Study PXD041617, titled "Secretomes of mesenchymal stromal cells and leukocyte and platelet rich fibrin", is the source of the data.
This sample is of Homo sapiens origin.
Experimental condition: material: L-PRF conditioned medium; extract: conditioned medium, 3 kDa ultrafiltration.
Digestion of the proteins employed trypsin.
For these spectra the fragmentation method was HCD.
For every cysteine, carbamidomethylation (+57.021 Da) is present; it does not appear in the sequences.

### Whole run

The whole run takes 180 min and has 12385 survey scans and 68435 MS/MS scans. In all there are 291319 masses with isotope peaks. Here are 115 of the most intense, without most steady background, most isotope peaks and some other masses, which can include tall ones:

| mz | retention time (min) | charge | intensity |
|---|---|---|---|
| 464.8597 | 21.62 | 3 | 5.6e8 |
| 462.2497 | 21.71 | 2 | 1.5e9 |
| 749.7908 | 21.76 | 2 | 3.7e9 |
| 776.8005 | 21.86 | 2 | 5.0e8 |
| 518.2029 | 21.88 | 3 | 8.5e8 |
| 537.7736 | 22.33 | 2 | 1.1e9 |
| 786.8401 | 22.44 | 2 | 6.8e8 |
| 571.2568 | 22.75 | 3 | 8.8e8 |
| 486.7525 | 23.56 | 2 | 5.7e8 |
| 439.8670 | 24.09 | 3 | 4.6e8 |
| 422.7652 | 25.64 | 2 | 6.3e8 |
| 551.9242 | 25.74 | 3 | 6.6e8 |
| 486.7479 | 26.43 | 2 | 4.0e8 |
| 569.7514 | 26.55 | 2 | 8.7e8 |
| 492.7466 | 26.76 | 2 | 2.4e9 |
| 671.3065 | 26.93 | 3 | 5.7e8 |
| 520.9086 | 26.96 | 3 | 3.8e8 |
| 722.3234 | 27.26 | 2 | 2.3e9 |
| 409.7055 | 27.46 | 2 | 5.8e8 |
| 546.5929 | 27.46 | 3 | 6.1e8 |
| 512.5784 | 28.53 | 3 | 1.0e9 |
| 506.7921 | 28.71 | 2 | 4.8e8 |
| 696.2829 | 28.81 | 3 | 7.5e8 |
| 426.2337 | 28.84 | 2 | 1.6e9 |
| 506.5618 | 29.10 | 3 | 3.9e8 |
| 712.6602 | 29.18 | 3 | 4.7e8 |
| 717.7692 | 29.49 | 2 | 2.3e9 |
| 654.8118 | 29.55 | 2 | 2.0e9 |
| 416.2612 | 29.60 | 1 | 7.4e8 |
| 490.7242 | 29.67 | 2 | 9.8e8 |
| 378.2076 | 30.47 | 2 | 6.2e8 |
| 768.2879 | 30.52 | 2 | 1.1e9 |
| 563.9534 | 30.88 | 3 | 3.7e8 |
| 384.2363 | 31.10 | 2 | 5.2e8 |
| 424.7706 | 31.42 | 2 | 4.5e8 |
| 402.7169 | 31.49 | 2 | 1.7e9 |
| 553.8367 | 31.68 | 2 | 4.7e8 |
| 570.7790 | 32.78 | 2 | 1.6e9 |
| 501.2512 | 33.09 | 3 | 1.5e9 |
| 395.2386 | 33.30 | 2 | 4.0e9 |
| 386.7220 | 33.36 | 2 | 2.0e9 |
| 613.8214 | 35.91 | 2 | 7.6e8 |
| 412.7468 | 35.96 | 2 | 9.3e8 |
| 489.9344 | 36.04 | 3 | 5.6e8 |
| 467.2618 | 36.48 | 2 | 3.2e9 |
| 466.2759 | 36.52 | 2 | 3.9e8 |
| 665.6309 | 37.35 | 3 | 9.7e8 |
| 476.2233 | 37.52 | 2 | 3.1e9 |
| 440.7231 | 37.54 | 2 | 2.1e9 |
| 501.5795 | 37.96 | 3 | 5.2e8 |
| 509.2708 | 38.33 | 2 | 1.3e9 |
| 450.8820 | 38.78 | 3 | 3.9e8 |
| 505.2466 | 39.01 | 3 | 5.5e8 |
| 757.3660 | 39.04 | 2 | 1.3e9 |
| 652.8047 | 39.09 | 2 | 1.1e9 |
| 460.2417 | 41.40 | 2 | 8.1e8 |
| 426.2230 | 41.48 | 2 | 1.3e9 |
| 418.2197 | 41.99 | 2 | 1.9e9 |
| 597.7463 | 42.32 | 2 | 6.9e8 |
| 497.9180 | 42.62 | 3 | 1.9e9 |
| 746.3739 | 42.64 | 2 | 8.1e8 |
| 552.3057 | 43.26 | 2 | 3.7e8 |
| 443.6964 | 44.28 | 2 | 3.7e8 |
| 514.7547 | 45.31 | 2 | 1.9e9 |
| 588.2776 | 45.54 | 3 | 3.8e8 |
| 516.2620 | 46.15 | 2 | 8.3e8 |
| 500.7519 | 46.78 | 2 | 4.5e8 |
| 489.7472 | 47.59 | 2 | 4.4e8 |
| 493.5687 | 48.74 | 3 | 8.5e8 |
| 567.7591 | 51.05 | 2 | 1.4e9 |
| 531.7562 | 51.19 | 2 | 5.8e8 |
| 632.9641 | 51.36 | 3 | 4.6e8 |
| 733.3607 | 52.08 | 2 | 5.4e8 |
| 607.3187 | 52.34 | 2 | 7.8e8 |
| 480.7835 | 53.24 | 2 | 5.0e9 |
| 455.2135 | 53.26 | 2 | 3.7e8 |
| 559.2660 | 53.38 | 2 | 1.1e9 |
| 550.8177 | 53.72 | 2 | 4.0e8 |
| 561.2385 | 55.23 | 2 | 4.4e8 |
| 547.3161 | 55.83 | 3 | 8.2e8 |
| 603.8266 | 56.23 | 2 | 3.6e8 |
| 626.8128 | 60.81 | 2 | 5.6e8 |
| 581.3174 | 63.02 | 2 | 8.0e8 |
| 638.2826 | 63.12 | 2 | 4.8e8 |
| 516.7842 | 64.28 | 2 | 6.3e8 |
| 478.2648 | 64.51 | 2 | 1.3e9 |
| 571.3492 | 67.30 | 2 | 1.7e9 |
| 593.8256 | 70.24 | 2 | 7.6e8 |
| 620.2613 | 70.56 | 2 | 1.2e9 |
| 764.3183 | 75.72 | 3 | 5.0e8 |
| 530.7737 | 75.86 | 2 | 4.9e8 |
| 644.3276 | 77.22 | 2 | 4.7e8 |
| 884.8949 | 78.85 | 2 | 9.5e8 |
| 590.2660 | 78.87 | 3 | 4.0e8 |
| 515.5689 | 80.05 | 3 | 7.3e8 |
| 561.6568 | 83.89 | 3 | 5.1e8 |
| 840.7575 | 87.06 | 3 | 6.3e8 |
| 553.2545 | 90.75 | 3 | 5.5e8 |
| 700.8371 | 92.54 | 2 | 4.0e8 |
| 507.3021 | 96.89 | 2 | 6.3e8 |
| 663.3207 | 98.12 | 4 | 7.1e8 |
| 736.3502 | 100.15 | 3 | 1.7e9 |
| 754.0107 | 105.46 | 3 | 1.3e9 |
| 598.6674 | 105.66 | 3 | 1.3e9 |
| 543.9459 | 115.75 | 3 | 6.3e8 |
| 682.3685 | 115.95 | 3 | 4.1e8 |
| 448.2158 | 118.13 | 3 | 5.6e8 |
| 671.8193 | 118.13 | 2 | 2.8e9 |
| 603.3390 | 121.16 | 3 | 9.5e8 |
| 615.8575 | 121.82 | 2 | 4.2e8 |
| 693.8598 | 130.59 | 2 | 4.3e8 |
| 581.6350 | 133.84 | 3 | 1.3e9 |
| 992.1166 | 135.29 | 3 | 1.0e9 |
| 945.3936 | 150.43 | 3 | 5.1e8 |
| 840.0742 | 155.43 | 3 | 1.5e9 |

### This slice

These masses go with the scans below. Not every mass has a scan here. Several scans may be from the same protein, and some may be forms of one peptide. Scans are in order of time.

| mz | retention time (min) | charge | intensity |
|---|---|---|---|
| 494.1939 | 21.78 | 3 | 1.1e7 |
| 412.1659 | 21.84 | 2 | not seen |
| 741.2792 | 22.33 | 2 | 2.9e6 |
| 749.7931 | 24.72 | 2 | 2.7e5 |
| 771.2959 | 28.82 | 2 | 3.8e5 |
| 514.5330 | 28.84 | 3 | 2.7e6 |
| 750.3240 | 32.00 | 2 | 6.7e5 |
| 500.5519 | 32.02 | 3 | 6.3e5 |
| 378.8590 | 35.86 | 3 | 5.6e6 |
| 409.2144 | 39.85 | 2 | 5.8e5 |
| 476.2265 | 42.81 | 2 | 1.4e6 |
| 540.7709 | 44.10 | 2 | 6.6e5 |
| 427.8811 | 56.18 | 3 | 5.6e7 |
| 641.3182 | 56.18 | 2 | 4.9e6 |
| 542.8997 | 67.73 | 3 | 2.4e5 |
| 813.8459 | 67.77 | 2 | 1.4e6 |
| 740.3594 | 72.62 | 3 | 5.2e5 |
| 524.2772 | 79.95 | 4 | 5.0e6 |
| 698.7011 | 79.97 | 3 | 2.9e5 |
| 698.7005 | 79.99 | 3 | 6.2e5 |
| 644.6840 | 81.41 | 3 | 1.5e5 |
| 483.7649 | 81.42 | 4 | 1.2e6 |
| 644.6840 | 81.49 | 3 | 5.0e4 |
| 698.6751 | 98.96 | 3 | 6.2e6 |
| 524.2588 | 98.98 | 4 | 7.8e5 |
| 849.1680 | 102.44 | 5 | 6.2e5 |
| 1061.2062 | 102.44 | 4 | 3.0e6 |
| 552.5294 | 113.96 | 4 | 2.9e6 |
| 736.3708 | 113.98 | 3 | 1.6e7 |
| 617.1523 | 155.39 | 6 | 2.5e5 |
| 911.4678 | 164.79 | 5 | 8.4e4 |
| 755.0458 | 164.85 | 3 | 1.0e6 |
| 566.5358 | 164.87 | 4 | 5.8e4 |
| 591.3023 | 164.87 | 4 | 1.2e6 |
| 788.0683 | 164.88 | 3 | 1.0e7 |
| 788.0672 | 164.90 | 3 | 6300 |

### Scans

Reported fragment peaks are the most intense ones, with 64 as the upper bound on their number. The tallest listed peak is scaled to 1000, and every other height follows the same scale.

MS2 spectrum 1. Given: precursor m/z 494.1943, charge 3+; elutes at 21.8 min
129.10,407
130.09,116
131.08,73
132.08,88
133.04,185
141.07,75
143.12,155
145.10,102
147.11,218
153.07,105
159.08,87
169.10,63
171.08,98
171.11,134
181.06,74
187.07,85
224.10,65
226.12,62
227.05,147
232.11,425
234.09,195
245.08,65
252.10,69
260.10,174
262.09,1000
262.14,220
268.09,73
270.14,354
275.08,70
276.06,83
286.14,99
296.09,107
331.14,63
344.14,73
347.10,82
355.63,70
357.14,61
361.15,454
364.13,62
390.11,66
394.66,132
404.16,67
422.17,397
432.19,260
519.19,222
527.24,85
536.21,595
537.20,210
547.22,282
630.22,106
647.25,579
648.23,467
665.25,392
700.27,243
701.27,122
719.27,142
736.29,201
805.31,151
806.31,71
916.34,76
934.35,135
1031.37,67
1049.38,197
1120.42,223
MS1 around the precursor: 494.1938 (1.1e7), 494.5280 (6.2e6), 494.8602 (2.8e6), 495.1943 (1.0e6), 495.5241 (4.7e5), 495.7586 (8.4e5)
Fragment annotation:
- y1-H2O, 129.10
- y1-NH3, 130.09
- immonium C(cam), 133.04
- internal S(-h2o)A, 141.07
- internal VA-CO, 143.12
- y1, 147.11
- internal AD-CO, 159.08
- internal VA, 171.11
- internal AD, 187.07
- internal CV-CO, 232.11
- a2, 234.09
- internal DE, 245.08
- internal CV, 260.10
- b2, 262.09
- y2, 262.14
- internal NC, 275.08
- internal CD, 276.06
- internal VAD, 286.14
- b3, 361.15
- internal NCD, 390.11
- y3-H2O, 404.16
- y3, 422.17
- b4, 432.19
- y4-NH3, 519.19
- y4, 536.21
- b5, 547.22
- y5-H2O, 647.25
- y5-NH3, 648.23
- y5, 665.25
- y6-NH3, 719.27
- y6, 736.29
- y7, 805.31
- y8-H2O, 916.34
- y8, 934.35
- y9-H2O, 1031.37
- y9, 1049.38
- y10, 1120.42
Likeliest peptide: TCVADES(-h2o)AENCDK
Estimated confidence: fairly confident
Runners-up: TCVADE(-h2o)SAENCDK (doubtful)
These differ only in where the modification sits.

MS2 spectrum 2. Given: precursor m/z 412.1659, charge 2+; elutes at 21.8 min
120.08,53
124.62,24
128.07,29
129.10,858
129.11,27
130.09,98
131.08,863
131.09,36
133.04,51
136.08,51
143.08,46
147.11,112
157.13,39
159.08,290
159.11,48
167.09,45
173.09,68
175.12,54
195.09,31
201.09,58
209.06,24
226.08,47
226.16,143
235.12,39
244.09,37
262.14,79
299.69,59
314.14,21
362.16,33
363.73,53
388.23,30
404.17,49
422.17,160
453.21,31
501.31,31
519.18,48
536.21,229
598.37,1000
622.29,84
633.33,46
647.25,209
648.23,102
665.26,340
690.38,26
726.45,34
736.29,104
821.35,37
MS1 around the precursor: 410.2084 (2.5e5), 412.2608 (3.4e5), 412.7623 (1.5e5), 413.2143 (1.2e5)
Against scan 1, this peptide measures about 657.24 Da lighter. Shared peaks include that scan's y1, y2, y3, y4, y5 and y6.
Fragment annotation:
- y1-H2O, 129.10
- y1-NH3, 130.09
- a2, 131.08
- immonium C(cam), 133.04
- y1, 147.11
- b2, 159.08
- internal AE-CO, 173.09
- internal AE, 201.09
- internal EN-H2O, 226.08
- internal EN, 244.09
- y2, 262.14
- y3, 422.17
- y4-NH3, 519.18
- y4, 536.21
- y5-H2O, 647.25
- y5-NH3, 648.23
- y5, 665.26
- y6, 736.29
Likeliest peptide: SAENCDK
Estimated confidence: confident
Runners-up: -

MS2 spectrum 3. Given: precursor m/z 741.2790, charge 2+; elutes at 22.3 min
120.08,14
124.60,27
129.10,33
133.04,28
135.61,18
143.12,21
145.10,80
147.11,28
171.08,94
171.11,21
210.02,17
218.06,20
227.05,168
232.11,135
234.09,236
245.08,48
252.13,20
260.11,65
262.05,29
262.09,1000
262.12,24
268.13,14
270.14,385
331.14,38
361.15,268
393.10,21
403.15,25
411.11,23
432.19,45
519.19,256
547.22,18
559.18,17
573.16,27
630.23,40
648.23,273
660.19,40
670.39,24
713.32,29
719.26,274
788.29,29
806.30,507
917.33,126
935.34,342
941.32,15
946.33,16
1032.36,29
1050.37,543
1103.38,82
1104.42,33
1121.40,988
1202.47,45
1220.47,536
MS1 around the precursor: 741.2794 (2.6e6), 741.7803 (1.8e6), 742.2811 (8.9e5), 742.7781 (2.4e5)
Compared with scan 1, the neutral mass is about 0.98 Da heavier. The peaks in common include scan 1's b2, b3, b4, b5 and y1. Moved by the same mass: scan 1's y7 to 806.30, y8 to 935.34, y9 to 1050.37, y10 to 1121.40.
Fragment annotation:
- y1-H2O, 129.10
- immonium C(cam), 133.04
- internal VA-CO, 143.12
- y1, 147.11
- internal VA, 171.11
- internal CV-CO, 232.11
- a2, 234.09
- internal DE, 245.08
- internal CV, 260.11
- b2, 262.09
- internal CVA, 331.14
- b3, 361.15
- internal ADES, 403.15
- b4, 432.19
- y4, 519.19
- b5, 547.22
- y5, 648.23
- y6, 719.26
- y7-H2O, 788.29
- y7, 806.30
- y8-H2O, 917.33
- y8, 935.34
- y9-H2O, 1032.36
- y9, 1050.37
- y10-H2O, 1103.38
- y10, 1121.40
- y11-H2O, 1202.47
- y11, 1220.47
Likeliest peptide: TCVADESAEN(-nh3)CDK
Estimated confidence: leaning
Runners-up: -

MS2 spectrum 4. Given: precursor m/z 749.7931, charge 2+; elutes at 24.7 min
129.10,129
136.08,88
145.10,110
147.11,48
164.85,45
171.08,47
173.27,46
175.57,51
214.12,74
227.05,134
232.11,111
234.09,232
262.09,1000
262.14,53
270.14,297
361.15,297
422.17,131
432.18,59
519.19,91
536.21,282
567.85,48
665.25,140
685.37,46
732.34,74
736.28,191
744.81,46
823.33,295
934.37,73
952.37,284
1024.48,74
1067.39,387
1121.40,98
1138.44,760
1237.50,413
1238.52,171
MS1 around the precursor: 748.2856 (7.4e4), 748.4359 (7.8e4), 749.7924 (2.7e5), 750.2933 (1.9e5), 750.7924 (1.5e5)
Compared with scan 1, this peptide measures about 18.01 Da heavier. Recurring here: scan 1's b2, b3, b4, y2, y3, y4, y5 and y6. Shifted by that mass: that scan's y7 to 823.33, y8 to 952.37, y9 to 1067.39, y10 to 1138.44.
Fragment annotation:
- y1-H2O, 129.10
- a2, 234.09
- b2, 262.09
- y2, 262.14
- b3, 361.15
- y3, 422.17
- b4, 432.18
- y4-NH3, 519.19
- y4, 536.21
- y5, 665.25
- y6, 736.28
- y7, 823.33
- y8-H2O, 934.37
- y8, 952.37
- y9, 1067.39
- y10-NH3, 1121.40
- y10, 1138.44
- y11, 1237.50
Likeliest peptide: TCVADESAENCDK
Estimated confidence: confident
Runners-up: -

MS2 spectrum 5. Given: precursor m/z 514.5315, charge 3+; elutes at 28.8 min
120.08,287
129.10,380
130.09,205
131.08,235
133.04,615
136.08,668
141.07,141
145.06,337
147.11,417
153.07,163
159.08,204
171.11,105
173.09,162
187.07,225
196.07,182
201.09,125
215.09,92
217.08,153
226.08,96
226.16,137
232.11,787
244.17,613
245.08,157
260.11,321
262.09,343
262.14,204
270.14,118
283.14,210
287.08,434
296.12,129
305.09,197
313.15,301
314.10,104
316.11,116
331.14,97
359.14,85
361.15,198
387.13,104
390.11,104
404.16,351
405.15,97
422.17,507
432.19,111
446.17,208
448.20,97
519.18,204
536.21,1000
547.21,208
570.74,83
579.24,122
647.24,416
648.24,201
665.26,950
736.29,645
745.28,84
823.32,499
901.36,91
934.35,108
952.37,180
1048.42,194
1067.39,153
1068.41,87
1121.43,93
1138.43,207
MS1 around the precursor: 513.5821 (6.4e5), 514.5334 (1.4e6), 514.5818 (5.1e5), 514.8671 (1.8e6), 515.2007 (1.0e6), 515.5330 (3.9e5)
Compared with scan 4, this peptide measures about 43.00 Da heavier. Shared peaks include that scan's y3, y4, y5, y6, y7, y8, y9 and y10. Shifted by that mass: scan 4's b2 to 305.09, b3 to 404.16.
Fragment annotation:
- y1-H2O, 129.10
- y1-NH3, 130.09
- internal SA-CO, 131.08
- immonium C(cam), 133.04
- internal SA-H2O, 141.07
- b1, 145.06
- y1, 147.11
- internal SA, 159.08
- internal VA, 171.11
- internal AE-CO, 173.09
- internal AD, 187.07
- internal AE, 201.09
- internal ES, 217.08
- internal CV-CO, 232.11
- internal DE, 245.08
- internal CV, 260.11
- y2, 262.14
- b2-H2O, 287.08
- b2, 305.09
- internal ADE, 316.11
- internal CVA, 331.14
- internal NCD, 390.11
- b3, 404.16
- y3-NH3, 405.15
- y3, 422.17
- internal CVAD, 446.17
- y4-NH3, 519.18
- y4, 536.21
- y5-H2O, 647.24
- y5, 665.26
- y6, 736.29
- y7, 823.32
- y8-H2O, 934.35
- y8, 952.37
- y9, 1067.39
- y10, 1138.43
Likeliest peptide: (carb)-TCVADESAENCDK
Estimated confidence: fairly confident
Runners-up: -

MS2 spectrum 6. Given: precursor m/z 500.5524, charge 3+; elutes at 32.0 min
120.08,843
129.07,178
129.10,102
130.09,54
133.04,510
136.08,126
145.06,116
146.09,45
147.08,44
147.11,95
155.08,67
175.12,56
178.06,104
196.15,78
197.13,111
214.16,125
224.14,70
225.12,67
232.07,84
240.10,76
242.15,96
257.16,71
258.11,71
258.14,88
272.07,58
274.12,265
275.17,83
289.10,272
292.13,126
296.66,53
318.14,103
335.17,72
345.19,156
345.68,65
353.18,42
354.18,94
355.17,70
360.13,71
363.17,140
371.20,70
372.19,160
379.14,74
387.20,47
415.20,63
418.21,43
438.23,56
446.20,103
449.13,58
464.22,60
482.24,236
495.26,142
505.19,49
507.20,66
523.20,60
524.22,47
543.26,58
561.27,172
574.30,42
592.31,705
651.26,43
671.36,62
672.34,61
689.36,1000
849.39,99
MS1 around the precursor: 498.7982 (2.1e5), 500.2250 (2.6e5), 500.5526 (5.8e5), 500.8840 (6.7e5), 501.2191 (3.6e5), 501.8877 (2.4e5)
Fragment annotation:
- immonium F, 120.08
- y1-H2O, 129.10
- y1-NH3, 130.09
- immonium C(cam), 133.04
- immonium Y, 136.08
- b2, 145.06
- y1, 147.11
- internal PG, 155.08
- internal AC, 232.07
- y2-H2O, 257.16
- y2-NH3, 258.14
- b3-H2O, 274.12
- y2, 275.17
- internal CQ, 289.10
- b3, 292.13
- y5^2+, 296.66
- internal PGY, 318.14
- a4, 335.17
- y6^2+, 345.19
- internal ACQ, 360.13
- b4, 363.17
- internal FAC, 379.14
- internal PPGY, 415.20
- y3, 438.23
- internal PGYQ, 446.20
- internal CQC, 449.13
- y4, 495.26
- b5-H2O, 505.19
- internal FACQ, 507.20
- b5, 523.20
- internal PPGYQ, 543.26
- y5, 592.31
- b6, 651.26
- y6-NH3, 672.34
- y6, 689.36
- y7, 849.39
Likeliest peptide: GSFACQCPPGYQK
Estimated confidence: confident
Runners-up: -

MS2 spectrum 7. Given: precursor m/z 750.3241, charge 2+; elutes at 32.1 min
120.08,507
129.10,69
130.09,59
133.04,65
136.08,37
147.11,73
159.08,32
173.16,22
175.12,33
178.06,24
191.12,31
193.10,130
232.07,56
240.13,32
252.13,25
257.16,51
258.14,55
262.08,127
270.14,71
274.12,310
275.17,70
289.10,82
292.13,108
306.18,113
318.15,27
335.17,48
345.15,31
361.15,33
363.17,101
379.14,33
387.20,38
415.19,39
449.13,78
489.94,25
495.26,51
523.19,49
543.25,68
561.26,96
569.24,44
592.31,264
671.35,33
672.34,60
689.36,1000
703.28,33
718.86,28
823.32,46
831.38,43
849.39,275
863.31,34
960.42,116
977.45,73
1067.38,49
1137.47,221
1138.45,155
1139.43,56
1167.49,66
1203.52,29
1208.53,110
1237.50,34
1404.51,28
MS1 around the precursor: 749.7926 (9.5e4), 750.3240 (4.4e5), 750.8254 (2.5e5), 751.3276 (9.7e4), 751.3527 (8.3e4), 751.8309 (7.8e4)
Same neutral mass as scan 6, at another charge and at about the same time. Shared peaks include scan 6's b4, b5, y1, y2, y4, y5, y6 and y7.
Fragment annotation:
- immonium F, 120.08
- y1-H2O, 129.10
- y1-NH3, 130.09
- immonium C(cam), 133.04
- immonium Y, 136.08
- y1, 147.11
- internal AC, 232.07
- internal PPG, 252.13
- y2-H2O, 257.16
- y2-NH3, 258.14
- b3-H2O, 274.12
- y2, 275.17
- internal CQ, 289.10
- b3, 292.13
- a4, 335.17
- b4-H2O, 345.15
- b4, 363.17
- internal FAC, 379.14
- internal PPGY, 415.19
- internal CQC, 449.13
- y4, 495.26
- b5, 523.19
- internal PPGYQ, 543.25
- y9^2+, 569.24
- y5, 592.31
- y6-NH3, 672.34
- y6, 689.36
- y7, 849.39
- y8-NH3, 960.42
- y8, 977.45
- y9, 1137.47
- y10, 1208.53
Likeliest peptide: GSFACQCPPGYQK
Estimated confidence: confident
Runners-up: -

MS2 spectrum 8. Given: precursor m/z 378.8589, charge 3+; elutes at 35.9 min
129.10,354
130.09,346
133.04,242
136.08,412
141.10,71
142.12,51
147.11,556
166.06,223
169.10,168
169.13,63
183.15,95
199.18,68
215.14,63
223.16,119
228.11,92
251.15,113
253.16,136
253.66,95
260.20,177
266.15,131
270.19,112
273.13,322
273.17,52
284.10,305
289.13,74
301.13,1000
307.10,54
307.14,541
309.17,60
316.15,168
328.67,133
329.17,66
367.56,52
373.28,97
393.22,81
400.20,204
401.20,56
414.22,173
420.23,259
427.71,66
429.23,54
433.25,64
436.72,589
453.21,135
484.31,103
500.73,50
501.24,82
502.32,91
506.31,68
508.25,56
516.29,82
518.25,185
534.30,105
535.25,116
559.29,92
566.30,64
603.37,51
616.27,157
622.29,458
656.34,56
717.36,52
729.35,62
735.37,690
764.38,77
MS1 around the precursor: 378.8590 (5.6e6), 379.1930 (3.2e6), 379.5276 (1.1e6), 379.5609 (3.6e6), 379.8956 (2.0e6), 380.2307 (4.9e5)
Fragment annotation:
- y1-H2O, 129.10
- y1-NH3, 130.09
- immonium C(cam), 133.04
- immonium Y, 136.08
- y1, 147.11
- internal HL-CO, 223.16
- internal HL, 251.15
- internal YH-CO, 273.13
- y2-H2O, 289.13
- internal YH, 301.13
- y2, 307.14
- internal LSD, 316.15
- b3, 400.20
- internal YHL, 414.22
- y3, 420.23
- y7-H2O^2+, 427.71
- internal LSDL, 429.23
- y7^2+, 436.72
- internal HLSD, 453.21
- y8^2+, 518.25
- y4, 535.25
- y5, 622.29
- y6-H2O, 717.36
- y6, 735.37
Likeliest peptide: VYHLSDLCK
Estimated confidence: confident
Runners-up: -

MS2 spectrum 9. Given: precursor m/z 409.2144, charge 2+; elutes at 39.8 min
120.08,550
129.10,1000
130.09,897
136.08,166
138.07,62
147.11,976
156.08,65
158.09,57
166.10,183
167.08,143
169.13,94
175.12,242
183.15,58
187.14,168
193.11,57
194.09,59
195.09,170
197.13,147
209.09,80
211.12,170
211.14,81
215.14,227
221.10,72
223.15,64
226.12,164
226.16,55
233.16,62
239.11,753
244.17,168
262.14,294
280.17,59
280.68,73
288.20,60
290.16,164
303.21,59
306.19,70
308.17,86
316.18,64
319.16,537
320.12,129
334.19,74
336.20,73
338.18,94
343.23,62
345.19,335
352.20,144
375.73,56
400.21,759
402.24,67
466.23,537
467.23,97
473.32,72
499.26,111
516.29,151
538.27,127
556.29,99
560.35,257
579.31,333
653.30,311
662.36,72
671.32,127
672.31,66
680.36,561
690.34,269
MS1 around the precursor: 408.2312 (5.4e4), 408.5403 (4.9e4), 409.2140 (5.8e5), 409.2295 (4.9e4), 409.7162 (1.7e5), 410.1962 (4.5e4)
Fragment annotation:
- immonium F, 120.08
- y1-H2O, 129.10
- y1-NH3, 130.09
- y1, 147.11
- internal TL-CO, 187.14
- internal TL-H2O, 197.13
- a2, 211.12
- internal TL, 215.14
- b2-H2O, 221.10
- b2, 239.11
- y2, 262.14
- y5^2+, 290.16
- y3, 319.16
- internal FGD, 320.12
- b3-H2O, 334.19
- b3, 352.20
- precursor-H2O^2+, 400.21
- y4, 466.23
- b4, 499.26
- b5-H2O, 538.27
- b5, 556.29
- y5, 579.31
- b6-H2O, 653.30
- y6-H2O, 662.36
- b6, 671.32
- y6, 680.36
Likeliest peptide: HTLFGDK
Estimated confidence: confident
Runners-up: -

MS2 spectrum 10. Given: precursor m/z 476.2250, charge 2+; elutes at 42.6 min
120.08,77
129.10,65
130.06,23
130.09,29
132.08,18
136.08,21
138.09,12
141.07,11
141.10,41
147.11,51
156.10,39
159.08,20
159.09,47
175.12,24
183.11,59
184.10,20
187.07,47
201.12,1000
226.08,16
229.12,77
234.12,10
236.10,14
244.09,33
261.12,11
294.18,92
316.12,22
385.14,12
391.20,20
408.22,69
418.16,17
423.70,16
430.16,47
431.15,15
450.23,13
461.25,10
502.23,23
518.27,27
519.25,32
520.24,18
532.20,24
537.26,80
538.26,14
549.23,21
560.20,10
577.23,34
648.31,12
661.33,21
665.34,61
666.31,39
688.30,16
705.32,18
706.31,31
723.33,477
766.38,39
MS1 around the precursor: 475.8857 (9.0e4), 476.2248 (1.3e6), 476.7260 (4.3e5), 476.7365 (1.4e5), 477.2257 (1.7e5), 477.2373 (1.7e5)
Fragment annotation:
- immonium F, 120.08
- y1-H2O, 129.10
- y1-NH3, 130.09
- y1, 147.11
- internal GE-CO, 159.08
- internal GE, 187.07
- a2, 201.12
- internal EN-H2O, 226.08
- b2, 229.12
- internal EN, 244.09
- y2, 294.18
- internal GEE, 316.12
- y3-NH3, 391.20
- y3, 408.22
- internal GEEN, 430.16
- y4-H2O, 519.25
- y4-NH3, 520.24
- y4, 537.26
- y5, 666.31
- y6-H2O, 705.32
- y6-NH3, 706.31
- y6, 723.33
Likeliest peptide: DLGEENFK
Estimated confidence: confident
Runners-up: -

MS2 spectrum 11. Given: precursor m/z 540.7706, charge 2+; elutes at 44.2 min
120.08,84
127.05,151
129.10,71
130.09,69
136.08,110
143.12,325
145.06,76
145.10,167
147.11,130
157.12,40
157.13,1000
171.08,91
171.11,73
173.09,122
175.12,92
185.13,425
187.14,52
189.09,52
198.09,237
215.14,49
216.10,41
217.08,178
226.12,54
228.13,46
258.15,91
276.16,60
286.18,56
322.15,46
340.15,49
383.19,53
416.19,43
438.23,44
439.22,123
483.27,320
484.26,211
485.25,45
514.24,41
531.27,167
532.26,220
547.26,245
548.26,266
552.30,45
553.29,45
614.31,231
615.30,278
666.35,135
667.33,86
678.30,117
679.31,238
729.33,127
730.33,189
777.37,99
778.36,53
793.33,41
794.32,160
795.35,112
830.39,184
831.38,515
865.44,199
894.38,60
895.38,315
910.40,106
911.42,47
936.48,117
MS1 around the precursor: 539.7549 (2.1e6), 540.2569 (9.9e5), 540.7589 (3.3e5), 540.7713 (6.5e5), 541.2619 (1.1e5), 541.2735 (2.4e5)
Fragment annotation:
- y1-H2O, 129.10
- y1-NH3, 130.09
- immonium Y, 136.08
- b1, 145.06
- y1, 147.11
- b2-H2O, 198.09
- b2, 216.10
- y2-H2O, 258.15
- y2, 276.16
- y3, 439.22
- precursor-NH3^2+, 532.26
- y4, 552.30
- y5, 666.35
- y6-NH3, 777.37
- y7, 865.44
- y8, 936.48
Likeliest peptide: (carb)-TAAQNLYEK
Estimated confidence: fairly confident
Runners-up: -

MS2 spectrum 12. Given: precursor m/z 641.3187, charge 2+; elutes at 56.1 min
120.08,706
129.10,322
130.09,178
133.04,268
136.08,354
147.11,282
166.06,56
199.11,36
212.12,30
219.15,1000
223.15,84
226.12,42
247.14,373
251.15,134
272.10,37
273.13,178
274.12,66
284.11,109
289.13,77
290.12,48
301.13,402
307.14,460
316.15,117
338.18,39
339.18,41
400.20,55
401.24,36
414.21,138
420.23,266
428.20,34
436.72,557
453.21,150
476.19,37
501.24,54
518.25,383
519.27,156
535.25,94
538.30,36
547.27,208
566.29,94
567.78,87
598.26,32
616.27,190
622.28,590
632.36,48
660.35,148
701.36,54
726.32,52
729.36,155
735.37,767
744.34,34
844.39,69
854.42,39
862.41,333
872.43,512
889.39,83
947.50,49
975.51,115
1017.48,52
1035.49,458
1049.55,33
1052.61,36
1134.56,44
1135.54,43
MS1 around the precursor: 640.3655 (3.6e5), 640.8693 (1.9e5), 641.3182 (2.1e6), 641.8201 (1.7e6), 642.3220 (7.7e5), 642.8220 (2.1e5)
Compared with scan 8, the neutral mass is about 147.07 Da heavier. Shared peaks include scan 8's y1, y2, y3, y4, y5, y6, y7^2+ and y8^2+. Moved by the same mass: that scan's b3 to 547.27 (b4 here).
Fragment annotation:
- immonium F, 120.08
- y1-H2O, 129.10
- y1-NH3, 130.09
- immonium C(cam), 133.04
- immonium Y, 136.08
- y1, 147.11
- a2, 219.15
- internal HL-CO, 223.15
- b2, 247.14
- internal HL, 251.15
- internal YH-CO, 273.13
- internal LC, 274.12
- y2-H2O, 289.13
- y2-NH3, 290.12
- internal YH, 301.13
- y2, 307.14
- internal LSD, 316.15
- internal HLS, 338.18
- internal VYH, 400.20
- internal YHL, 414.21
- y3, 420.23
- y7^2+, 436.72
- internal HLSD, 453.21
- y8^2+, 518.25
- a4, 519.27
- y4, 535.25
- b4, 547.27
- y9^2+, 567.78
- y5, 622.28
- a5, 632.36
- b5, 660.35
- y6, 735.37
- b7-H2O, 844.39
- y7-H2O, 854.42
- b7, 862.41
- y7, 872.43
- y8-H2O, 1017.48
- y8, 1035.49
- y9, 1134.56
Likeliest peptide: FVYHLSDLCK
Estimated confidence: confident
Runners-up: -

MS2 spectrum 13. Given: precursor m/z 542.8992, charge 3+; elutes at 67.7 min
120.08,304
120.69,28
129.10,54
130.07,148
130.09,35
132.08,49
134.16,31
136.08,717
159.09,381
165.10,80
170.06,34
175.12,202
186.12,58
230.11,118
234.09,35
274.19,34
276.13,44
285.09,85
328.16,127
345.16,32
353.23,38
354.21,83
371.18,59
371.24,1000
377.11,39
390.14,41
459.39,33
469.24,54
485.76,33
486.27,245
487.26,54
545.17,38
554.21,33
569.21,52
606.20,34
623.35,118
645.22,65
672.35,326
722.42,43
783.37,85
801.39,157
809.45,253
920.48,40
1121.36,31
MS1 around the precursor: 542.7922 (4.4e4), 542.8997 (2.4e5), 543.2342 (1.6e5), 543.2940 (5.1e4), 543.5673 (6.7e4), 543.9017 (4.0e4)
Fragment annotation:
- immonium Y, 136.08
- immonium W, 159.09
- y1, 175.12
- y3^2+, 186.12
- b2, 230.11
- y2, 274.19
- y5-NH3^2+, 328.16
- y3-H2O, 353.23
- y3-NH3, 354.21
- y3, 371.24
- b3, 390.14
- y4-NH3, 469.24
- y4, 486.27
- b6-H2O, 645.22
- y5, 672.35
- y6-H2O, 783.37
- y6, 801.39
Likeliest peptide: TQCTDGYEWDPVR
Estimated confidence: confident
Runners-up: -

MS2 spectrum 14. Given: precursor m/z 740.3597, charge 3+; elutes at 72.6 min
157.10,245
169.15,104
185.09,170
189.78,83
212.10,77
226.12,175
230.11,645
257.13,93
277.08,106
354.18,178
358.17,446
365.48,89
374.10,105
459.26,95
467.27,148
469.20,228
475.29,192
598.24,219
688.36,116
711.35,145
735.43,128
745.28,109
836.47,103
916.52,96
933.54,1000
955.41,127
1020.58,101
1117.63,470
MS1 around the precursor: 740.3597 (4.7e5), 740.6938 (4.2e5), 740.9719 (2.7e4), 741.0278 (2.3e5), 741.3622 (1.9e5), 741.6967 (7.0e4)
Fragment annotation:
- internal PS-CO, 157.10
- internal PS, 185.09
- internal QP, 226.12
- b2, 230.11
- internal QQ, 257.13
- internal EM(ox), 277.08
- internal QQP, 354.18
- b3, 358.17
- internal PTFL, 459.26
- y8^2+, 467.27
- internal PQQD, 469.20
- y4, 475.29
- internal PQQDE, 598.24
- y12-H2O^2+, 688.36
- b6, 711.35
- y6, 735.43
- internal PQQDEM(ox), 745.28
- y7, 836.47
- y8-NH3, 916.52
- y8, 933.54
- b8, 955.41
- y9, 1020.58
- y10, 1117.63
Likeliest peptide: TQQPQQDEM(ox)PSPTFLTQVK
Estimated confidence: confident
Runners-up: -

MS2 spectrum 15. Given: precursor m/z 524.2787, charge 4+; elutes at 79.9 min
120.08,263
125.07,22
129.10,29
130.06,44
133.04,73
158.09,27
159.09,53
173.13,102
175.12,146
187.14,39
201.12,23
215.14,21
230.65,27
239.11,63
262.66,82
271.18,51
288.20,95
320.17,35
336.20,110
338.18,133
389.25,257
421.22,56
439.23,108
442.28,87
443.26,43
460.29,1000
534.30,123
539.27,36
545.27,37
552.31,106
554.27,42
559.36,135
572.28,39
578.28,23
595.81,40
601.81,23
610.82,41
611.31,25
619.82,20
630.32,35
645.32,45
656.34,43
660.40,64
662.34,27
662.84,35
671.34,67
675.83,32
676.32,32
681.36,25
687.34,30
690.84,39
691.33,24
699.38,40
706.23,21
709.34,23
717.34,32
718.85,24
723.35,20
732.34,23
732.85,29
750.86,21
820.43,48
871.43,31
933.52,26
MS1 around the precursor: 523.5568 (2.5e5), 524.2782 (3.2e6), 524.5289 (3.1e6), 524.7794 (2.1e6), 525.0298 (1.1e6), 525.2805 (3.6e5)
Fragment annotation:
- immonium F, 120.08
- immonium C(cam), 133.04
- y1-NH3, 158.09
- a2, 173.13
- y1, 175.12
- internal TL-CO, 187.14
- b2, 201.12
- internal TL, 215.14
- y4^2+, 230.65
- internal HT, 239.11
- y2-NH3, 271.18
- y2, 288.20
- b3-H2O, 320.17
- b3, 338.18
- y3, 389.25
- b4-H2O, 421.22
- b4, 439.23
- y4-H2O, 442.28
- y4-NH3, 443.26
- y4, 460.29
- b5-H2O, 534.30
- b5, 552.31
- y5, 559.36
- b9-H2O^2+, 572.28
- y6, 660.40
- b6, 699.38
- b11-NH3^2+, 709.34
- y7, 820.43
- b8, 871.43
- y8, 933.52
Likeliest peptide: SLHTLFGDK(hex)LCTVATLR
Estimated confidence: fairly confident
Runners-up: -

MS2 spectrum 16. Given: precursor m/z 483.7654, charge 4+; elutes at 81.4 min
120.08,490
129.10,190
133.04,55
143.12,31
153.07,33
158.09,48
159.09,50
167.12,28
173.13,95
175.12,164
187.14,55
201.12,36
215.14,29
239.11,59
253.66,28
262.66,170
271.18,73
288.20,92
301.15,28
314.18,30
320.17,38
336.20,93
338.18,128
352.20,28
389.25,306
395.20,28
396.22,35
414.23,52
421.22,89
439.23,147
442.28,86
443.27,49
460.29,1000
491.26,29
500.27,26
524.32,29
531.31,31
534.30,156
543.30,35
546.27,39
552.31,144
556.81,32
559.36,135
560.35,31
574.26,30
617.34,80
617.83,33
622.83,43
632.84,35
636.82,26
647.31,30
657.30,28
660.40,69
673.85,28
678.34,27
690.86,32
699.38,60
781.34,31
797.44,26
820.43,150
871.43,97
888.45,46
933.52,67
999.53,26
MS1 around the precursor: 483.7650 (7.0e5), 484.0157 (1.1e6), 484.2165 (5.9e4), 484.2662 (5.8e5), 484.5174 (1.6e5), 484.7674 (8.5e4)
Relative to scan 15, this peptide measures about 162.05 Da lighter. The peaks in common include scan 15's y1, y2, y3, y4, y5, y6, y7 and y8.
Fragment annotation:
- immonium F, 120.08
- immonium C(cam), 133.04
- y1-NH3, 158.09
- a2, 173.13
- y1, 175.12
- internal TL-CO, 187.14
- b2, 201.12
- internal TL, 215.14
- internal HT, 239.11
- y2-NH3, 271.18
- y2, 288.20
- internal GDK, 301.15
- b3-H2O, 320.17
- b3, 338.18
- internal LHT, 352.20
- y3, 389.25
- internal GDKL, 414.23
- b4-H2O, 421.22
- b4, 439.23
- y4-H2O, 442.28
- y4-NH3, 443.27
- y4, 460.29
- b9-H2O^2+, 491.26
- b9^2+, 500.27
- a5, 524.32
- y9^2+, 531.31
- b5-H2O, 534.30
- b5, 552.31
- b10^2+, 556.81
- y5, 559.36
- y11^2+, 617.34
- b11^2+, 636.82
- y6, 660.40
- b12-H2O^2+, 678.34
- y12^2+, 690.86
- b6, 699.38
- y7, 820.43
- b8, 871.43
- y8, 933.52
- b9, 999.53
Likeliest peptide: SLHTLFGDKLCTVATLR
Estimated confidence: confident
Runners-up: -

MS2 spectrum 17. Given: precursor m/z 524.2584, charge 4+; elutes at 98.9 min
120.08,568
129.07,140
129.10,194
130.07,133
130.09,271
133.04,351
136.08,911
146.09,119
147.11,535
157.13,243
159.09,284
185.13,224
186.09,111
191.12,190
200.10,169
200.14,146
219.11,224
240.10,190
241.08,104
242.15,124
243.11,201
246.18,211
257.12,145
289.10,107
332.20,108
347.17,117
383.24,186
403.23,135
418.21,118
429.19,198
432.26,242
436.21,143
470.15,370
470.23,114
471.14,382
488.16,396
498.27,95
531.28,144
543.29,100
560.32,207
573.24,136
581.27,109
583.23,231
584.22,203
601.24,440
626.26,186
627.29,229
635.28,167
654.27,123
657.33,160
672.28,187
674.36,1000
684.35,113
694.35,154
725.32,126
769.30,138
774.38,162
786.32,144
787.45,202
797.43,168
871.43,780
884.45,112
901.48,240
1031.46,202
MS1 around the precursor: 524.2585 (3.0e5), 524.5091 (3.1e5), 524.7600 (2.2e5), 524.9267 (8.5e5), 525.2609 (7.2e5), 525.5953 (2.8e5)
Fragment annotation:
- immonium F, 120.08
- y1-H2O, 129.10
- y1-NH3, 130.09
- immonium C(cam), 133.04
- immonium Y, 136.08
- y1, 147.11
- a2, 157.13
- b2, 185.13
- y2, 246.18
- b3, 332.20
- internal FAQ, 347.17
- y3, 383.24
- b4, 403.23
- internal AFAQ, 418.21
- y7^2+, 436.21
- y4, 498.27
- b5, 531.28
- internal PFEDH, 626.26
- y10-H2O^2+, 635.28
- b6, 694.35
- internal PFEDHV, 725.32
- y6, 774.38
- y7, 871.43
- y8, 1031.46
Likeliest peptide: IAFAQYLQQCPFEDHVK
Estimated confidence: confident
Runners-up: -

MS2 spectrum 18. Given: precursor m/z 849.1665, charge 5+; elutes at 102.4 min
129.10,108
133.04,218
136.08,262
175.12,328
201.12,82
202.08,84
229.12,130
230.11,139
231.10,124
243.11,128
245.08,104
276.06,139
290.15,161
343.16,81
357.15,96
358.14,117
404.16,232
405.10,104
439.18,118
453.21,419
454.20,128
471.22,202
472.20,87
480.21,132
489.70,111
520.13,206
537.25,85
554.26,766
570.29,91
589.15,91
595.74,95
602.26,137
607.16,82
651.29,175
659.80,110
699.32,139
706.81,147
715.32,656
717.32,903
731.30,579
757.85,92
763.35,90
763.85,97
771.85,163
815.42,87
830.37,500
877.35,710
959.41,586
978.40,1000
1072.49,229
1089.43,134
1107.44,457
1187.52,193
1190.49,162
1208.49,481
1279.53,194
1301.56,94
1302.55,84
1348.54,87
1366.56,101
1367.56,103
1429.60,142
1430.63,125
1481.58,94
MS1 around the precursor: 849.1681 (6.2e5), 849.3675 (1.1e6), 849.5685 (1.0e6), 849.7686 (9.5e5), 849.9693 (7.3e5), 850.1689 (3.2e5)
Fragment annotation:
- immonium C(cam), 133.04
- immonium Y, 136.08
- y1, 175.12
- internal VT, 201.12
- internal SN, 202.08
- internal EV, 229.12
- internal TQ, 230.11
- internal TE, 231.10
- internal NQ, 243.11
- internal DE, 245.08
- internal CD, 276.06
- y2, 290.15
- internal LDN, 343.16
- b6-H2O^2+, 357.15
- internal DNQ, 358.14
- b3, 404.16
- internal CDE, 405.10
- y6^2+, 439.18
- y3, 453.21
- internal LDNQ, 471.22
- internal ELDN, 472.20
- b8^2+, 480.21
- y7^2+, 489.70
- internal CDED, 520.13
- y4, 554.26
- y9-H2O^2+, 595.74
- b5, 602.26
- b11^2+, 651.29
- b12-NH3^2+, 706.81
- b12^2+, 715.32
- y5, 717.32
- b6, 731.30
- b13-NH3^2+, 763.35
- b13-NH3^2+ isotope, 763.85
- b13^2+, 771.85
- b7, 830.37
- y6, 877.35
- b8, 959.41
- y7, 978.40
- b9, 1072.49
- y8-H2O, 1089.43
- y8, 1107.44
- b10, 1187.52
- y9-H2O, 1190.49
- y9, 1208.49
- y10, 1279.53
- b11, 1301.56
- y11-H2O, 1348.54
- y11, 1366.56
- y12, 1481.58
Likeliest peptide: KCDPTEVELDNQIVTATQSNICDEDSATETCYTYDR
Estimated confidence: confident
Runners-up: -

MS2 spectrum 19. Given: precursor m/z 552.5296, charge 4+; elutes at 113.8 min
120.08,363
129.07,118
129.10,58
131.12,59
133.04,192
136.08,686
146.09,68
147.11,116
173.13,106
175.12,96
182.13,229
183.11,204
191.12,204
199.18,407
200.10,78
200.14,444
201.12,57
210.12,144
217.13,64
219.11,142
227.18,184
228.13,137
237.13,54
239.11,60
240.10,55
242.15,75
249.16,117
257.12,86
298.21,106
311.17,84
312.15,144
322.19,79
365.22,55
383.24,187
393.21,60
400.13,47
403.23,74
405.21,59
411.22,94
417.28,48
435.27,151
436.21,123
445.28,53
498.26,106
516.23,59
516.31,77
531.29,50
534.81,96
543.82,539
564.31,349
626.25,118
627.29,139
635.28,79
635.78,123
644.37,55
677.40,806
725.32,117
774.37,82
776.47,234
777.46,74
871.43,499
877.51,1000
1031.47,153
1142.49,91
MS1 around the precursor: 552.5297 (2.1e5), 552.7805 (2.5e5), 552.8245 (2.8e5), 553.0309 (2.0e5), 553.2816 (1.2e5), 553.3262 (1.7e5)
Compared with scan 17, the neutral mass is about 113.08 Da heavier. The peaks in common include that scan's y1, y3, y4, y6, y7, y7^2+ and y8. Shifted by that mass: scan 17's b2 to 298.21 (b3 here), b3 to 445.28 (b4 here), b4 to 516.31 (b5 here), b5 to 644.37 (b6 here).
Fragment annotation:
- immonium F, 120.08
- y1-H2O, 129.10
- immonium C(cam), 133.04
- immonium Y, 136.08
- y1, 147.11
- a2, 199.18
- b2, 227.18
- b3, 298.21
- y3, 383.24
- internal IAFA, 403.23
- internal QYL, 405.21
- a4, 417.28
- y7^2+, 436.21
- b4, 445.28
- y4, 498.26
- y8^2+, 516.23
- b5, 516.31
- internal PFEDH, 626.25
- y10-H2O^2+, 635.28
- y10-NH3^2+, 635.78
- b6, 644.37
- internal PFEDHV, 725.32
- y6, 774.37
- y7, 871.43
- y8, 1031.47
- y9-NH3, 1142.49
Likeliest peptide: LIAFAQYLQQCPFEDHVK
Estimated confidence: confident
Runners-up: -

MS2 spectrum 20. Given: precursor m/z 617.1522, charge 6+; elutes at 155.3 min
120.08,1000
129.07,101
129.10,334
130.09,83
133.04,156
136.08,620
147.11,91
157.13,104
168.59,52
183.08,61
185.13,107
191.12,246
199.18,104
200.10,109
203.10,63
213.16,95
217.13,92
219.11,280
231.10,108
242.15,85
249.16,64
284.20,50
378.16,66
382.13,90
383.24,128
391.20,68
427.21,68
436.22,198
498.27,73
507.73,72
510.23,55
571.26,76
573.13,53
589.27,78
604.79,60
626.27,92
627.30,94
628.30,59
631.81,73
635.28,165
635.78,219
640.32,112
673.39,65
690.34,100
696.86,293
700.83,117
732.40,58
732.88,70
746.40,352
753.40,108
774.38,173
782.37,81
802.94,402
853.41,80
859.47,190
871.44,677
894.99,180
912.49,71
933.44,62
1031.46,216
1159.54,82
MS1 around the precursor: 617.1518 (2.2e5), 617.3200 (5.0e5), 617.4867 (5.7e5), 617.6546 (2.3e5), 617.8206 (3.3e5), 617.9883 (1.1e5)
Compared with scan 19, this peptide measures about 1490.78 Da heavier. Shared peaks include that scan's y1, y3, y4, y6, y7, y7^2+ and y8.
Fragment annotation:
- immonium F, 120.08
- y1-H2O, 129.10
- y1-NH3, 130.09
- immonium C(cam), 133.04
- immonium Y, 136.08
- y1, 147.11
- internal AL-CO, 157.13
- internal AL, 185.13
- internal AF-CO, 191.12
- internal AQ, 200.10
- internal LV, 213.16
- internal AF, 219.11
- internal LQ, 242.15
- internal ALV, 284.20
- y3, 383.24
- b3, 391.20
- y7-H2O^2+, 427.21
- y7^2+, 436.22
- y4, 498.27
- y8-NH3^2+, 507.73
- internal FAQY, 510.23
- y9-H2O^2+, 571.26
- b10^2+, 604.79
- y5, 627.30
- b11-NH3^2+, 631.81
- y10-H2O^2+, 635.28
- y10-NH3^2+, 635.78
- b11^2+, 640.32
- b6, 690.34
- b12^2+, 696.86
- y11^2+, 700.83
- b13^2+, 746.40
- y6, 774.38
- y12^2+, 782.37
- b14^2+, 802.94
- y7-H2O, 853.41
- b15^2+, 859.47
- y7, 871.44
- b16^2+, 894.99
- b8, 933.44
- y8, 1031.46
- y9, 1159.54
Likeliest peptide: FKDLGEENFKALVLIAFAQYLQQCPFEDHVK
Estimated confidence: confident
Runners-up: -

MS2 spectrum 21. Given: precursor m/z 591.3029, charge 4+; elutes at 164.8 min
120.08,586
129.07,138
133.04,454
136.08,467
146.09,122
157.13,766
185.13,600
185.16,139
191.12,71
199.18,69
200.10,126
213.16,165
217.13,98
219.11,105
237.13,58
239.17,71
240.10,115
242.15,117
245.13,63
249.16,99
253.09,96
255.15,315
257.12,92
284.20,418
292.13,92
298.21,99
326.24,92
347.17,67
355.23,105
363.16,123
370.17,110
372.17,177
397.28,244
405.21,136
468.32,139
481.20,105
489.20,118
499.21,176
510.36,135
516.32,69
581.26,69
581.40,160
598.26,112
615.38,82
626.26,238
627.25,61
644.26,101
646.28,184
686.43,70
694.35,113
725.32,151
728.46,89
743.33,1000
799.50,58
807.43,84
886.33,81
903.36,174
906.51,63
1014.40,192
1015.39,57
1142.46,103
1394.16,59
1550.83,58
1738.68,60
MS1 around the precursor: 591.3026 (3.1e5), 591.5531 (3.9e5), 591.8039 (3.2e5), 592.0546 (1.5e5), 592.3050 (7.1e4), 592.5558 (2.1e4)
Fragment annotation:
- immonium F, 120.08
- immonium C(cam), 133.04
- immonium Y, 136.08
- a2, 157.13
- b2, 185.13
- internal LV-CO, 185.16
- internal AF-CO, 191.12
- internal AQ, 200.10
- internal LV, 213.16
- internal AF, 219.11
- y2-H2O, 237.13
- internal LQ, 242.15
- internal DH, 253.09
- y2, 255.15
- internal QQ, 257.12
- b3, 284.20
- internal QY, 292.13
- internal LIA, 298.21
- internal LVL, 326.24
- internal FAQ, 347.17
- y6-H2O^2+, 363.16
- y3, 370.17
- y6^2+, 372.17
- b4, 397.28
- internal QYL, 405.21
- y4-H2O, 481.20
- internal PFED, 489.20
- y4, 499.21
- b5, 510.36
- b6, 581.40
- y5, 646.28
- y6-H2O, 725.32
- b7, 728.46
- y6, 743.33
- b8, 799.50
- y7, 903.36
- y8-NH3, 1014.40
- y9-NH3, 1142.46
Likeliest peptide: ALVLIAFAQYLQQCPFEDHV
Estimated confidence: confident
Runners-up: -

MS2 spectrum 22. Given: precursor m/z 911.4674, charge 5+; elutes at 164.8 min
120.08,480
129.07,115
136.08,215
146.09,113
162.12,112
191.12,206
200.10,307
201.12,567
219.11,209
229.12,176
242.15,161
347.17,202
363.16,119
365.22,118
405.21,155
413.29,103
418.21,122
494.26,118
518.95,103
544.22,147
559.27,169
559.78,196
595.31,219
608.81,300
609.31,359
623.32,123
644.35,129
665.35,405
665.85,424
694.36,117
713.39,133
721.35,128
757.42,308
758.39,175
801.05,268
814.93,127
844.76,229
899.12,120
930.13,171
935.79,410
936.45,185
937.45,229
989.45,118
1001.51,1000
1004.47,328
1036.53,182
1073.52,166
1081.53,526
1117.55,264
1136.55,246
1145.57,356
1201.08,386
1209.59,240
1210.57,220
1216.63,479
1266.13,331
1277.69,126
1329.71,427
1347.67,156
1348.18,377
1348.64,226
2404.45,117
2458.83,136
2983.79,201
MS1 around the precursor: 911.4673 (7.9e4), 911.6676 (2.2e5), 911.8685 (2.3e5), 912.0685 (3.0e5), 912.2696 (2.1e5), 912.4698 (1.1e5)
Fragment annotation:
- immonium F, 120.08
- immonium Y, 136.08
- internal AF-CO, 191.12
- internal AQ, 200.10
- a2, 201.12
- internal AF, 219.11
- b2, 229.12
- internal LQ, 242.15
- internal FAQ, 347.17
- internal AQY, 363.16
- y3, 365.22
- internal AFAQ, 418.21
- y4, 494.26
- b5, 544.22
- b10^2+, 559.27
- b10^2+ isotope, 559.78
- y5, 595.31
- b11^2+, 608.81
- b11^2+ isotope, 609.31
- b12^2+, 665.35
- b12^2+ isotope, 665.85
- b13-NH3^2+, 713.39
- y18^3+, 721.35
- b14^2+, 757.42
- y14^2+, 814.93
- y8, 937.45
- y17^2+, 1001.51
- b9, 1004.47
- y9, 1036.53
- y18^2+, 1081.53
- b10, 1117.55
- y19-H2O^2+, 1136.55
- y19^2+, 1145.57
- y20-NH3^2+, 1201.08
- y20^2+, 1209.59
- b11, 1216.63
- y21^2+, 1266.13
- y11, 1277.69
- b12, 1329.71
- y22^2+, 1347.67
- y22^2+ isotope, 1348.18
Likeliest peptide: DLGEENFKALVLIAFAQYLQQCPFEDHVKLVNEVTEFAK
Estimated confidence: confident
Runners-up: -

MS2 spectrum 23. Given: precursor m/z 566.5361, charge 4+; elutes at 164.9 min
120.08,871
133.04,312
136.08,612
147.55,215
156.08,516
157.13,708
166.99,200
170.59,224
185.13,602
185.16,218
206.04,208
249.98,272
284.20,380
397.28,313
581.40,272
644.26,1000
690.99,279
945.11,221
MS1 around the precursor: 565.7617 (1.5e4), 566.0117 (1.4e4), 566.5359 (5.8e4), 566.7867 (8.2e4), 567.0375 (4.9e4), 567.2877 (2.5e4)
Relative to scan 21, this peptide measures about 99.07 Da lighter. The two peak together, so the shorter may have broken off the longer in the ion source. Recurring here: scan 21's b2, b3, b4 and b6. Moved by the same mass: that scan's y2 to 156.08 (y1 here), y6 to 644.26 (y5 here).
Fragment annotation:
- immonium F, 120.08
- immonium C(cam), 133.04
- immonium Y, 136.08
- y1, 156.08
- a2, 157.13
- b2, 185.13
- b3, 284.20
- b4, 397.28
- b6, 581.40
- y5, 644.26
Likeliest peptide: ALVLIAFAQYLQQCPFEDH
Estimated confidence: fairly confident
Runners-up: -

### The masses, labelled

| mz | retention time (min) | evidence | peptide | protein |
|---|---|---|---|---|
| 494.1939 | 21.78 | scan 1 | TCVADES(-h2o)AENCDK (site uncertain) | ALB |
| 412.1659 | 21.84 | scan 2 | SAENCDK | ALB |
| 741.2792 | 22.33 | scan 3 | TCVADESAEN(-nh3)CDK (uncertain) | ALB, if the peptide is right |
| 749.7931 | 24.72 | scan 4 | TCVADESAENCDK | ALB |
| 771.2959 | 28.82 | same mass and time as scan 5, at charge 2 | (carb)-TCVADESAENCDK | ALB |
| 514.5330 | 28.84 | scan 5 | (carb)-TCVADESAENCDK | ALB |
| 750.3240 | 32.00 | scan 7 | GSFACQCPPGYQK | EFEMP1 |
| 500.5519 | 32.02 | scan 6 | GSFACQCPPGYQK | EFEMP1 |
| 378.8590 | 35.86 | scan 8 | VYHLSDLCK | JCHAIN |
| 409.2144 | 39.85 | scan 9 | HTLFGDK | ALB |
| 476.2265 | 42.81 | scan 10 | DLGEENFK | ALB |
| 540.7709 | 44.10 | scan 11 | (carb)-TAAQNLYEK | APOC2 |
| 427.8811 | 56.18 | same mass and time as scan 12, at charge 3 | FVYHLSDLCK | JCHAIN |
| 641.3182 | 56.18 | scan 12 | FVYHLSDLCK | JCHAIN |
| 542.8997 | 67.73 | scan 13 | TQCTDGYEWDPVR | EFEMP1 |
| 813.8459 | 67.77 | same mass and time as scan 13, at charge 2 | TQCTDGYEWDPVR | EFEMP1 |
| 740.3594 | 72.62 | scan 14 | TQQPQQDEM(ox)PSPTFLTQVK | APOC2 |
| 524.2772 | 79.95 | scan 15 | SLHTLFGDK(hex)LCTVATLR | ALB |
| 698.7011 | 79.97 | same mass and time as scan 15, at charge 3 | SLHTLFGDK(hex)LCTVATLR | ALB |
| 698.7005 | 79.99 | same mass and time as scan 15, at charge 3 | SLHTLFGDK(hex)LCTVATLR | ALB |
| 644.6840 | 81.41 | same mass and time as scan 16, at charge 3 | SLHTLFGDKLCTVATLR | ALB |
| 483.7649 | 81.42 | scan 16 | SLHTLFGDKLCTVATLR | ALB |
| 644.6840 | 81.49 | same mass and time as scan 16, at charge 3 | SLHTLFGDKLCTVATLR | ALB |
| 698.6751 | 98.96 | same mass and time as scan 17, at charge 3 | IAFAQYLQQCPFEDHVK | ALB |
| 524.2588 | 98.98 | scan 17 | IAFAQYLQQCPFEDHVK | ALB |
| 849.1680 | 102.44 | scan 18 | KCDPTEVELDNQIVTATQSNICDEDSATETCYTYDR | JCHAIN |
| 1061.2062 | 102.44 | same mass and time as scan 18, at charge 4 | KCDPTEVELDNQIVTATQSNICDEDSATETCYTYDR | JCHAIN |
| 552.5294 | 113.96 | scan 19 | LIAFAQYLQQCPFEDHVK | ALB |
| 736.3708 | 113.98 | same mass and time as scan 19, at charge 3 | LIAFAQYLQQCPFEDHVK | ALB |
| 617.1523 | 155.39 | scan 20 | FKDLGEENFKALVLIAFAQYLQQCPFEDHVK | ALB |
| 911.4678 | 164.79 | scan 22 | DLGEENFKALVLIAFAQYLQQCPFEDHVKLVNEVTEFAK | ALB |
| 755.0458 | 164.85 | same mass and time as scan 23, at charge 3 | ALVLIAFAQYLQQCPFEDH | ALB |
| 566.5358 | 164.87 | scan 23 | ALVLIAFAQYLQQCPFEDH | ALB |
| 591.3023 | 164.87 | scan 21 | ALVLIAFAQYLQQCPFEDHV | ALB |
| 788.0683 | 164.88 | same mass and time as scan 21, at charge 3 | ALVLIAFAQYLQQCPFEDHV | ALB |
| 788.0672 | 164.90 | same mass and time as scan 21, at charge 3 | ALVLIAFAQYLQQCPFEDHV | ALB |

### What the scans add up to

- Scans 1, 2, 4, 5, 9, 10, 15, 16, 17, 19, 20, 21, 22 and 23: 11 peptides of Albumin (ALB, P02768). These scans cover residues 35-105 of its 609 residues. Scan 3 may belong here too.
- Scans 6, 7 and 13: 2 peptides of EGF-containing fibulin-like extracellular matrix protein 1 (EFEMP1, Q12805). These scans cover residues 27-39 and 195-207 of its 493 residues.
- Scans 8, 12 and 18: 3 peptides of Immunoglobulin J chain (JCHAIN, P01591). These scans cover residues 83-128 of its 159 residues.
- Scans 11 and 14: 2 peptides of Apolipoprotein C-II (APOC2, P02655). These scans cover residues 23-41 and 53-61 of its 101 residues.